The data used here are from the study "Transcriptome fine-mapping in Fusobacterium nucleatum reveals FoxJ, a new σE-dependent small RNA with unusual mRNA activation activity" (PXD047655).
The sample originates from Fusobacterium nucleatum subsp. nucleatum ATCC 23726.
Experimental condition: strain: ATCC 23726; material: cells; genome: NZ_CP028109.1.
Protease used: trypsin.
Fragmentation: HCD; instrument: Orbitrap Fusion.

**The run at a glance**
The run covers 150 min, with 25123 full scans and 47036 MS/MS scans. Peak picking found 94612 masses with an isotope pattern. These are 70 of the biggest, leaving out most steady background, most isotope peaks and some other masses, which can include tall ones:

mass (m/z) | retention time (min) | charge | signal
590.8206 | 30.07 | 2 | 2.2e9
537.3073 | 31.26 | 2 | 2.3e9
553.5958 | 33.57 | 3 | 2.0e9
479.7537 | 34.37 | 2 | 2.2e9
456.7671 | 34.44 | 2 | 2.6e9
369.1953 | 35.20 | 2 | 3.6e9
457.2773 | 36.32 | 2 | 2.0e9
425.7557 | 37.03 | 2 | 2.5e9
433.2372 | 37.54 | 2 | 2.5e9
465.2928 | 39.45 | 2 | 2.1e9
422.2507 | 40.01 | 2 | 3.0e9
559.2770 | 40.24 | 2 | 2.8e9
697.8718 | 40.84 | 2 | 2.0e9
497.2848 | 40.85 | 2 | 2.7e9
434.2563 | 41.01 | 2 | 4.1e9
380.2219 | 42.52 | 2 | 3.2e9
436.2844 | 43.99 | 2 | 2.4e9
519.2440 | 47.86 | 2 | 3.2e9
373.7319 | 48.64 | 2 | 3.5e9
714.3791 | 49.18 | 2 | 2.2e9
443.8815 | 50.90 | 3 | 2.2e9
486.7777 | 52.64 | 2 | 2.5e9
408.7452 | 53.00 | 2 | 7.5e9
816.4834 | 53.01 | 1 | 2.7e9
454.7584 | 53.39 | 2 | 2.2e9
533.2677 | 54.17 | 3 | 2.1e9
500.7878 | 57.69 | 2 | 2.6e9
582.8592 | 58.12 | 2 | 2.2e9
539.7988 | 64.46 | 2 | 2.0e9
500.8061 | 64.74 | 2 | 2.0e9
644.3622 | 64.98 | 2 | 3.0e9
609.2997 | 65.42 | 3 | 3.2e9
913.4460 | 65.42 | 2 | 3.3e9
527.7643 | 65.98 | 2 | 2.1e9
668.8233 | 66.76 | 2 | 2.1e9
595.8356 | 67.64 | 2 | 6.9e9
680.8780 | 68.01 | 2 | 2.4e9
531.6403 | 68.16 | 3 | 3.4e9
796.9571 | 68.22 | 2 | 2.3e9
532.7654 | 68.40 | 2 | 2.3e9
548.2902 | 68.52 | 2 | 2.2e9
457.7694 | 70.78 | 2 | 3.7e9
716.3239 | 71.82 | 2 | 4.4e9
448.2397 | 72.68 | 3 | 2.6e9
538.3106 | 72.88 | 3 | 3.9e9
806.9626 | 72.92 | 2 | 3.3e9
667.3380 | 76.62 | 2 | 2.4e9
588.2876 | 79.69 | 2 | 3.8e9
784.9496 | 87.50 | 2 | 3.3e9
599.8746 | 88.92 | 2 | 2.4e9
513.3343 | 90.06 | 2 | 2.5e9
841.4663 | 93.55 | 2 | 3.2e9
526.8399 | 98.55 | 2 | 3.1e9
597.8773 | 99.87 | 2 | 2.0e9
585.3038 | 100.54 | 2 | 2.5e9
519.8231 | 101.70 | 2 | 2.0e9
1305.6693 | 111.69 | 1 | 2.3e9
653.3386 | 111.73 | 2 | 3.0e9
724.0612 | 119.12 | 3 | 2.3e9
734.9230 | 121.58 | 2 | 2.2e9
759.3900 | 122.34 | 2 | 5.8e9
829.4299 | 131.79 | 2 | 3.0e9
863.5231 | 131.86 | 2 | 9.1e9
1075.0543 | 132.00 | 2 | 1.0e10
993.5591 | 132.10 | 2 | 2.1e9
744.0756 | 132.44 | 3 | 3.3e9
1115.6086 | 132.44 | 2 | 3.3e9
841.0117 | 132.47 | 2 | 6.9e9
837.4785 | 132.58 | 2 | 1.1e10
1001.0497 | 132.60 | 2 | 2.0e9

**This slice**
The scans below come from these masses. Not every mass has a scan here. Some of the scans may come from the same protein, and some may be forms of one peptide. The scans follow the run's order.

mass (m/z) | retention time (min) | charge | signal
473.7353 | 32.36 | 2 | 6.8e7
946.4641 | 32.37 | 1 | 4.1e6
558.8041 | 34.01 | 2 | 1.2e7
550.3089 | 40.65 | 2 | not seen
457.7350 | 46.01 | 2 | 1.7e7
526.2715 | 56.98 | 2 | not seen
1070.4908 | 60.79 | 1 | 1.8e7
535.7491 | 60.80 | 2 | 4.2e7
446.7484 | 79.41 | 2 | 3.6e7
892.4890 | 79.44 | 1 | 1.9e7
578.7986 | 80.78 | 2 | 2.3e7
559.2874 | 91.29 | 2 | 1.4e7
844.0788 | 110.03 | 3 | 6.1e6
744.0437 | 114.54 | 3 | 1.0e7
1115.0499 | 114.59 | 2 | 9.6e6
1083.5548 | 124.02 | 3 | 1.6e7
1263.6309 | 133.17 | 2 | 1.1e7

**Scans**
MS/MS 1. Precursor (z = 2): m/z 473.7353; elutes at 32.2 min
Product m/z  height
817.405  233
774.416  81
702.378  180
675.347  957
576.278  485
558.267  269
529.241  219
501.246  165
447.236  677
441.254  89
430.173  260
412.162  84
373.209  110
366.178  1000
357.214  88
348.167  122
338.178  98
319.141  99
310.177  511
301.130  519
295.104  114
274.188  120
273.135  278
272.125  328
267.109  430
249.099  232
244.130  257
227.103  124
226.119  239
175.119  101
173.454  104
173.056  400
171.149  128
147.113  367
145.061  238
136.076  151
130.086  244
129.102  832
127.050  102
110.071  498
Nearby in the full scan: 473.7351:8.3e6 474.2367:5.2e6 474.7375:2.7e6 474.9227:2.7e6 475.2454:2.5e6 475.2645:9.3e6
Matched peaks: 147.11 (y1); 310.18 (y2); 447.24 (y3); 576.28 (y4); 675.35 (y5); 338.18 (y5++); 774.42 (y6); 173.06 (b2); 272.13 (b3); 129.10 (y1-H2O); 130.09 (y1-NH3); 558.27 (y4-H2O); 145.06 (a2); 244.13 (a3); 249.10 (int EH-H2O); 267.11 (int EH); 273.14 (int HY-CO); 301.13 (int HY); 348.17 (int VEH-H2O); 366.18 (int VEH); 412.16 (int EHY-H2O); 430.17 (int EHY); 529.24 (int VEHY); 110.07 (H immonium); 136.08 (Y immonium)
Sequences that fit:
#1 DGVVEHYK | 0.99
From: Phophatidylinositol-4-phosphate 5-kinase (HMPREF0397_0610, D5RBM5)

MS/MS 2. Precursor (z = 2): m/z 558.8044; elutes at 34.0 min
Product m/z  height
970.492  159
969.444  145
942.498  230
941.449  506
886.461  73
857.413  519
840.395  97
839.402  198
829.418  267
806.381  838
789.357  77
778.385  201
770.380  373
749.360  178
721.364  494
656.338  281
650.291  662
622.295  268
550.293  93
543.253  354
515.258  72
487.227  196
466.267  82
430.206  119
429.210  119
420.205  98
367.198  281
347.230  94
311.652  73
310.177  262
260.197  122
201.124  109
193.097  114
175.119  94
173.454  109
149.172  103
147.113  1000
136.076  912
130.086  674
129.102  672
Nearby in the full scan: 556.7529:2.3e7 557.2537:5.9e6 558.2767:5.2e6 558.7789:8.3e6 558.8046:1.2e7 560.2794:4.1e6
Matched peaks: 147.11 (y1); 260.20 (y2); 347.23 (y3); 543.25 (b4); 656.34 (b5); 770.38 (b6); 857.41 (b7); 429.21 (b7++); 970.49 (b8); 129.10 (y1-H2O); 130.09 (y1-NH3); 942.50 (y8-H2O); 839.40 (b7-H2O); 420.21 (b7-H2O++); 515.26 (a4); 829.42 (a7); 550.29 (prec-NH3++)
Sequences that fit:
#1 REQELNSLK | 0.99
From: ATPase (HMPREF0397_1994, D5RFK9)
Apparently also in the isolation window: RSGEGYVGYK (2+), giving 310.18 (y2); 367.20 (y3); 430.21 (b4); 466.27 (y4); 487.23 (b5); 650.29 (b6); 749.36 (b7); 806.38 (b8); 969.44 (b9)

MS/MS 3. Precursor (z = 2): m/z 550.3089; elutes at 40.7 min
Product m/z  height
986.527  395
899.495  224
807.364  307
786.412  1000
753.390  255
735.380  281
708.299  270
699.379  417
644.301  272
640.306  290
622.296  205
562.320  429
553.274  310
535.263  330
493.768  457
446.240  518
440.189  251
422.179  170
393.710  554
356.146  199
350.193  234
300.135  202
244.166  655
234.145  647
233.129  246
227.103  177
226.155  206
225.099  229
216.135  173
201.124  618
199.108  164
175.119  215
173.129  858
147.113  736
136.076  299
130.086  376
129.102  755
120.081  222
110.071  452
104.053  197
Matched peaks: 147.11 (y1); 234.15 (y2); 562.32 (y5); 699.38 (y6); 350.19 (y6++); 786.41 (y7); 393.71 (y7++); 899.50 (y8); 986.53 (y9); 493.77 (y9++); 201.12 (b2); 753.39 (b7); 129.10 (y1-H2O); 130.09 (y1-NH3); 216.14 (y2-H2O); 735.38 (b7-H2O); 173.13 (a2); 225.10 (int SH); 440.19 (int SHNT); 110.07 (H immonium)
Sequences that fit:
#1 ISISHNTISK | 0.99
From: ATPase (HMPREF0397_1994, D5RFK9)

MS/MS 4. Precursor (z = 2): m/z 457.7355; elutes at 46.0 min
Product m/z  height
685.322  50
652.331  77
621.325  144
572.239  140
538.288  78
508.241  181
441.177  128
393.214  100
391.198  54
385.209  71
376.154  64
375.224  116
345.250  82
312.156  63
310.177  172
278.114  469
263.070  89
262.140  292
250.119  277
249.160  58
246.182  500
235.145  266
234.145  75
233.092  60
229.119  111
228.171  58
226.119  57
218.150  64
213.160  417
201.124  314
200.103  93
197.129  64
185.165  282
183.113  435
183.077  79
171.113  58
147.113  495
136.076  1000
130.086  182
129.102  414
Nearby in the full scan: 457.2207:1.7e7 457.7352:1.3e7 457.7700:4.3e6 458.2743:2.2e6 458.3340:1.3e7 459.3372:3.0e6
Matched peaks: 147.11 (y1); 262.14 (y2); 375.22 (y3); 538.29 (y4); 652.33 (y5); 129.10 (y1-H2O); 130.09 (y1-NH3); 235.15 (a2); 391.20 (int NYI); 441.18 (int YNY); 136.08 (Y immonium)
Sequences that fit:
#1 VYNYIDK | 0.95
From: Phophatidylinositol-4-phosphate 5-kinase (HMPREF0397_0610, D5RBM5)

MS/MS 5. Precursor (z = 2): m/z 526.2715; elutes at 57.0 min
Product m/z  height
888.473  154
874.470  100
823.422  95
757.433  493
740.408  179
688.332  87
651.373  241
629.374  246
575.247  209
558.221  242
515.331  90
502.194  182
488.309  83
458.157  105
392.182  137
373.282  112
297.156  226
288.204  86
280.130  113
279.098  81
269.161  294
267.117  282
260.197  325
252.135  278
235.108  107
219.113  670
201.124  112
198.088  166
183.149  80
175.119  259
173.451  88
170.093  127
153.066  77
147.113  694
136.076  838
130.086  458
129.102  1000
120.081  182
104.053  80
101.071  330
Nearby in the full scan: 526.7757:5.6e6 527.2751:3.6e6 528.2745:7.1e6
Matched peaks: 175.12 (y1); 288.20 (y2); 515.33 (y4); 629.37 (y5); 757.43 (y6); 888.47 (y7); 740.41 (y6-NH3); 267.12 (a2); 101.07 (Q immonium); 104.05 (M immonium); 136.08 (Y immonium)
Sequences that fit:
#1 YMQNNLLR | 0.98
From: Glycosyltransferase family 39 protein (FN1262, Q8RE62)

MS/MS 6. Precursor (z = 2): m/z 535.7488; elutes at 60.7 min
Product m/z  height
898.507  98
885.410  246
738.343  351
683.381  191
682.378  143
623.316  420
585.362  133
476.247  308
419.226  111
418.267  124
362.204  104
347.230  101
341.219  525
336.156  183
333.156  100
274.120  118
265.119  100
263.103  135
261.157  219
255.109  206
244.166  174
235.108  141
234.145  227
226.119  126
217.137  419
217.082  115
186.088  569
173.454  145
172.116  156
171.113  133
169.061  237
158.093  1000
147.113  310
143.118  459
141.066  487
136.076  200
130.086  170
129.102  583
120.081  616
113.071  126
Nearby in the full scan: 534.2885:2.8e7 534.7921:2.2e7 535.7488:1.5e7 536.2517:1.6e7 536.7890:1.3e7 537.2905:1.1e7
Matched peaks: 147.11 (y1); 261.16 (y2); 362.20 (y3); 419.23 (y4); 476.25 (y5); 623.32 (y6); 738.34 (y7); 885.41 (y8); 186.09 (b2); 333.16 (b3); 129.10 (y1-H2O); 130.09 (y1-NH3); 169.06 (b2-NH3); 158.09 (a2); 235.11 (int FD-CO); 263.10 (int FD); 120.08 (F immonium)
Sequences that fit:
#1 NAFDFGGTNK | 0.99
From: Phophatidylinositol-4-phosphate 5-kinase (HMPREF0397_0610, D5RBM5)

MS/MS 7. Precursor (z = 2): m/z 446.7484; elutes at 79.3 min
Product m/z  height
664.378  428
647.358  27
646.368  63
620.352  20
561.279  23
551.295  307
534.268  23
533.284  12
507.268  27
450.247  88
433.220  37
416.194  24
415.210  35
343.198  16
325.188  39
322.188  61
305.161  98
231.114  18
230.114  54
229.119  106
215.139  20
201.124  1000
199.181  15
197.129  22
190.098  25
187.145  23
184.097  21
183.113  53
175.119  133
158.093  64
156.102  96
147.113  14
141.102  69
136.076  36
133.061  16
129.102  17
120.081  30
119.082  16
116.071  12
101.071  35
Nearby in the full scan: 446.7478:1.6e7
Matched peaks: 175.12 (y1); 322.19 (y2); 450.25 (y3); 551.30 (y4); 664.38 (y5); 229.12 (b2); 158.09 (y1-NH3); 305.16 (y2-NH3); 433.22 (y3-NH3); 533.28 (y4-H2O); 534.27 (y4-NH3); 646.37 (y5-H2O); 647.36 (y5-NH3); 201.12 (a2); 187.15 (int LT-CO); 197.13 (int LT-H2O); 215.14 (int LT); 230.11 (int TQ); 325.19 (int LTQ-H2O); 343.20 (int LTQ); 101.07 (Q immonium); 120.08 (F immonium)
Sequences that fit:
#1 DILTQFR | 0.95
From: ATPase (HMPREF0397_1994, D5RFK9)

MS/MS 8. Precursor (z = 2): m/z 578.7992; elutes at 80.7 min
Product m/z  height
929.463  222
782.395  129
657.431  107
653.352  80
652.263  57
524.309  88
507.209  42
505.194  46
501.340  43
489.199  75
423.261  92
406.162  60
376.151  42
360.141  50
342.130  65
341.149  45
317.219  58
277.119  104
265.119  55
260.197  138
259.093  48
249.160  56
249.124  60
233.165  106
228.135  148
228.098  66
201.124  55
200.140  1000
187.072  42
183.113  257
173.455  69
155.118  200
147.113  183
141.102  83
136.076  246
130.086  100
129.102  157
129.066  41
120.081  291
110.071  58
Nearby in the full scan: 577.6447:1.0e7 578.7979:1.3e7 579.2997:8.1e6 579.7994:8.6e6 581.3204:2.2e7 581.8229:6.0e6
Matched peaks: 147.11 (y1); 260.20 (y2); 423.26 (y3); 524.31 (y4); 653.35 (y5); 782.40 (y6); 929.46 (y7); 228.14 (b2); 129.10 (y1-H2O); 130.09 (y1-NH3); 200.14 (a2); 249.12 (int FE-CO); 259.09 (int EE); 265.12 (int TY); 277.12 (int FE); 342.13 (int EET-H2O); 360.14 (int EET); 406.16 (int FEE); 507.21 (int FEET); 120.08 (F immonium); 136.08 (Y immonium)
Sequences that fit:
#1 NLFEETYIK | 0.99
From: ATPase (HMPREF0397_1994, D5RFK9)

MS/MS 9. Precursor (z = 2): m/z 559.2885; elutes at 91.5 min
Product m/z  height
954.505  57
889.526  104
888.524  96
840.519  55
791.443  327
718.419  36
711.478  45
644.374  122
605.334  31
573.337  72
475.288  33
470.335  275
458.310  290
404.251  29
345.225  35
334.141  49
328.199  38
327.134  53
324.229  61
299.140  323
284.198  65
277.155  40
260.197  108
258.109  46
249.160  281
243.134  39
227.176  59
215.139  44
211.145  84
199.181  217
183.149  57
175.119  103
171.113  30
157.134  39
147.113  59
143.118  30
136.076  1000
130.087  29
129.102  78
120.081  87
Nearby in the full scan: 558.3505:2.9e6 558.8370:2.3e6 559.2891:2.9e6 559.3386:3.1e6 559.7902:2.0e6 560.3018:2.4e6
Matched peaks: 175.12 (y1); 345.23 (y3); 458.31 (y4); 573.34 (y5); 644.37 (y6); 791.44 (y7); 954.51 (y8); 327.13 (b2); 328.20 (y3-NH3); 299.14 (a2); 143.12 (int IG-CO); 171.11 (int IG); 284.20 (int IGL); 334.14 (int FAD); 120.08 (F immonium); 136.08 (Y immonium)
Sequences that fit:
#1 YYFADIGLR | 0.99
From: ATPase (HMPREF0397_1994, D5RFK9)

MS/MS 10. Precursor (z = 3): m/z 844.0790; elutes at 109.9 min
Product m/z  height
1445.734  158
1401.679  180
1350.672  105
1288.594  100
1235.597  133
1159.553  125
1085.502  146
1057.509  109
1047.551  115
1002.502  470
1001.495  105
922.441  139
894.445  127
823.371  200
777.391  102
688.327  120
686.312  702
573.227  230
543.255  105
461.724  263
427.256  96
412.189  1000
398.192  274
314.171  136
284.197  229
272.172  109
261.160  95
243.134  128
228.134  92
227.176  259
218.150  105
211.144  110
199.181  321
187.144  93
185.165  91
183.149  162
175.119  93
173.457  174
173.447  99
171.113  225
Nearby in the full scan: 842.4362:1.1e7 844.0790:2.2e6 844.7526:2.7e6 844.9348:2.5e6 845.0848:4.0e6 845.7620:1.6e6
Matched peaks: 688.33 (y5); 1001.50 (y8); 1235.60 (y10); 1445.73 (y12); 573.23 (b5); 686.31 (b6); 823.37 (b7); 412.19 (b7++); 922.44 (b8); 461.72 (b8++); 1085.50 (b9); 543.26 (b9++); 894.45 (a8); 1057.51 (a9); 183.15 (int PL-CO); 211.14 (int PL); 243.13 (int EI); 314.17 (int AEL)
Sequences that fit:
#1 DRGDEIHVYPLSFAELYNTYK | 0.90
From: ATPase (HMPREF0397_1994, D5RFK9)

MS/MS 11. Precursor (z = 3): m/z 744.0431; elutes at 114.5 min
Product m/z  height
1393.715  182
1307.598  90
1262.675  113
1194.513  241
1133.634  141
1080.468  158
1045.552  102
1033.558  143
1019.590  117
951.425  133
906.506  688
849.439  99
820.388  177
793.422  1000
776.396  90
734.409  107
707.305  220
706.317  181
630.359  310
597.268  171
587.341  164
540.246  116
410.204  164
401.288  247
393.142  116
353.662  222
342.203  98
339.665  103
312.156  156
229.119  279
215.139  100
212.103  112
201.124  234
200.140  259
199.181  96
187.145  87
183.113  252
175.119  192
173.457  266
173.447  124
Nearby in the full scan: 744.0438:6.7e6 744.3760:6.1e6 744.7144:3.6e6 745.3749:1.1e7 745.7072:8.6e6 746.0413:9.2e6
Matched peaks: 175.12 (y1); 401.29 (y3); 630.36 (y5); 793.42 (y6); 906.51 (y7); 1019.59 (y8); 1133.63 (y9); 1262.68 (y10); 1393.72 (y11); 776.40 (y6-NH3); 706.32 (b6-H2O); 707.31 (b6-NH3); 353.66 (b6-H2O++); 820.39 (b7-NH3); 410.20 (b7-H2O++); 951.43 (b8-NH3); 1080.47 (b9-NH3); 540.25 (b9-H2O++); 1194.51 (b10-NH3); 597.27 (b10-H2O++); 1307.60 (b11-NH3); 200.14 (a2); 201.12 (int VE-CO); 229.12 (int VE); 342.20 (int DLI); 393.14 (int YND)
Sequences that fit:
#1 QVEETHIMENIIYNDLIR | 0.99
From: ATPase (HMPREF0397_1994, D5RFK9)

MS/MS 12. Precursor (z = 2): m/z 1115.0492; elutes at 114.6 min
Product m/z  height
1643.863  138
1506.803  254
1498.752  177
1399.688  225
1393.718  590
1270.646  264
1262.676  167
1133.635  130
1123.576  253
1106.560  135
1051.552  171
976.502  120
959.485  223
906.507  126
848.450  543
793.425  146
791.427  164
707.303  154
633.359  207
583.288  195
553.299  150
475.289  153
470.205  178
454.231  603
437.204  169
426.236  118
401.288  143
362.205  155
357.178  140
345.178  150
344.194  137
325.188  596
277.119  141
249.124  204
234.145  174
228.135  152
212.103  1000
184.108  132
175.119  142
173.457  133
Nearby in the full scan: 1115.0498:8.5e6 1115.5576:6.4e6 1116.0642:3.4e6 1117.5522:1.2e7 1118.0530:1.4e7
Relative to scan 11, this peptide measures about 1.02 Da lighter. Recurring here: scan 11's y1, y3, y6, y7, y9 and y10.
Matched peaks: 175.12 (y1); 401.29 (y3); 793.43 (y6); 906.51 (y7); 1133.64 (y9); 1262.68 (y10); 707.30 (b6)
Sequences that fit:
#1 [Gln->pyro-Glu]-QVEETHIM[Oxidation]ENIIYNDLIR | 0.85
#2 [Gln->pyro-Glu]-QVEETH[Oxidation]IMENIIYNDLIR | 0.05
Localization is not certain.
From: ATPase (HMPREF0397_1994, D5RFK9)
Apparently also in the isolation window: EFPNLEVEFFQGGTGTLQSK (2+), giving 234.15 (y2); 277.12 (b2); 362.21 (y3); 475.29 (y4); 633.36 (y6); 791.43 (y8); 848.45 (y9); 976.50 (y10); 1123.58 (y11); 1270.65 (y12); 1399.69 (y13); 1498.75 (y14)

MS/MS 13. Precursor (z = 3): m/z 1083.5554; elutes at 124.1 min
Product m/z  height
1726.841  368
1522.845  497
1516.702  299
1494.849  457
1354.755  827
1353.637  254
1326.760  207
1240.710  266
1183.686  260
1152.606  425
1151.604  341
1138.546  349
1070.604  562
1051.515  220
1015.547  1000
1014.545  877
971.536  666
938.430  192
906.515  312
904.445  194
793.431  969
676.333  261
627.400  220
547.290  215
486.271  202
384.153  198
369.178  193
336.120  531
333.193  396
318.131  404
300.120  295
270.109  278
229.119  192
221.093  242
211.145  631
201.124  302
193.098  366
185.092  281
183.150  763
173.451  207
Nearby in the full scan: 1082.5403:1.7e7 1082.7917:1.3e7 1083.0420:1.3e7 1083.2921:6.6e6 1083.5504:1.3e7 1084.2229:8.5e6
Matched peaks: 333.19 (y2); 547.29 (y4); 676.33 (y5); 904.45 (y7); 1051.52 (y8); 1138.55 (y9); 1353.64 (y11); 1516.70 (y12); 1726.84 (y14); 627.40 (b5); 971.54 (b8); 486.27 (b8++); 1070.60 (b9); 1183.69 (b10); 1240.71 (b11); 1354.76 (b12); 1522.85 (b14); 1326.76 (a12); 1494.85 (a14)
Sequences that fit:
#1 FRIPISQEVLGNPAPIYSQSFDIEDVWK | 0.99
From: Glycosyltransferase family 39 protein (FN1262, Q8RE62)

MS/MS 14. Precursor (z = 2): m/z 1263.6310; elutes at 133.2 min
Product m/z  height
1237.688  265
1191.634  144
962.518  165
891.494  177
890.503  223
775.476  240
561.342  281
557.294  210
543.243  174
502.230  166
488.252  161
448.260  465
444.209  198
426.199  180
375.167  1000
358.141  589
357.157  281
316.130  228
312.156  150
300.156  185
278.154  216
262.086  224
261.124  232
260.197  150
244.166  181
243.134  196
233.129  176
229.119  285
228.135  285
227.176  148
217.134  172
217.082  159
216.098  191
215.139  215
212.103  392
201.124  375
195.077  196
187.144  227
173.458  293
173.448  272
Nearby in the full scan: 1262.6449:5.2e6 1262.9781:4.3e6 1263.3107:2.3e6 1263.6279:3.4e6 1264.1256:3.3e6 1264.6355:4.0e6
Matched peaks: 278.15 (y2); 448.26 (y4); 561.34 (y5); 775.48 (y7); 890.50 (y8); 1237.69 (y11); 212.10 (b2); 375.17 (b3); 488.25 (b4); 261.12 (y2-NH3); 195.08 (b2-NH3); 357.16 (b3-H2O); 358.14 (b3-NH3); 187.14 (int IT-CO); 215.14 (int IT); 217.08 (int DT); 227.18 (int LL); 228.14 (int IN); 243.13 (int EI)
Sequences that fit:
#1 NPYINNSDEEITFVDTLLGLMK | 0.90
From: ATPase (HMPREF0397_1994, D5RFK9)

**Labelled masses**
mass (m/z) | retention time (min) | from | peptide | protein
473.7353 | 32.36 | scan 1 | DGVVEHYK | Phophatidylinositol-4-phosphate 5-kinase (D5RBM5)
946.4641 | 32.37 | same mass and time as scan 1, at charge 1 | DGVVEHYK | Phophatidylinositol-4-phosphate 5-kinase (D5RBM5)
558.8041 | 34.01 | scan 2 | REQELNSLK | ATPase (D5RFK9)
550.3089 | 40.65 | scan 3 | ISISHNTISK | ATPase (D5RFK9)
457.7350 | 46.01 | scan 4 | VYNYIDK | Phophatidylinositol-4-phosphate 5-kinase (D5RBM5)
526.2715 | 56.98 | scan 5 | YMQNNLLR | Glycosyltransferase family 39 protein (Q8RE62)
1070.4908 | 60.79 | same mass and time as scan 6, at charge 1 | NAFDFGGTNK | Phophatidylinositol-4-phosphate 5-kinase (D5RBM5)
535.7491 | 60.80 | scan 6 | NAFDFGGTNK | Phophatidylinositol-4-phosphate 5-kinase (D5RBM5)
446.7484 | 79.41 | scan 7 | DILTQFR | ATPase (D5RFK9)
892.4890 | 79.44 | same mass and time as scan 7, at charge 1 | DILTQFR | ATPase (D5RFK9)
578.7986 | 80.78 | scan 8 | NLFEETYIK | ATPase (D5RFK9)
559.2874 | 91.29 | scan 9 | YYFADIGLR | ATPase (D5RFK9)
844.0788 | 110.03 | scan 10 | DRGDEIHVYPLSFAELYNTYK | ATPase (D5RFK9)
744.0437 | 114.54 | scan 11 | QVEETHIMENIIYNDLIR | ATPase (D5RFK9)
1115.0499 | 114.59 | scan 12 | [Gln->pyro-Glu]-QVEETHIM[Oxidation]ENIIYNDLIR (site uncertain) | ATPase (D5RFK9)
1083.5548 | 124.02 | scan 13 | FRIPISQEVLGNPAPIYSQSFDIEDVWK | Glycosyltransferase family 39 protein (Q8RE62)
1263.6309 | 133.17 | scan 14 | NPYINNSDEEITFVDTLLGLMK | ATPase (D5RFK9)

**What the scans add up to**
- Scans 1, 4 and 6: 3 peptides of Phophatidylinositol-4-phosphate 5-kinase (HMPREF0397_0610, D5RBM5). These scans cover residues 43-52, 101-107 and 298-305 of its 314 residues.
- Scans 2, 3, 7, 8, 9, 10, 11, 12 and 14: 8 peptides of ATPase (HMPREF0397_1994, D5RFK9). These scans cover residues 123-144, 163-190, 223-231, 276-285, 316-324, 332-349 and 401-409 of its 451 residues.
- Scans 5 and 13: 2 peptides of Glycosyltransferase family 39 protein (FN1262, Q8RE62). These scans cover residues 426-461 of its 519 residues.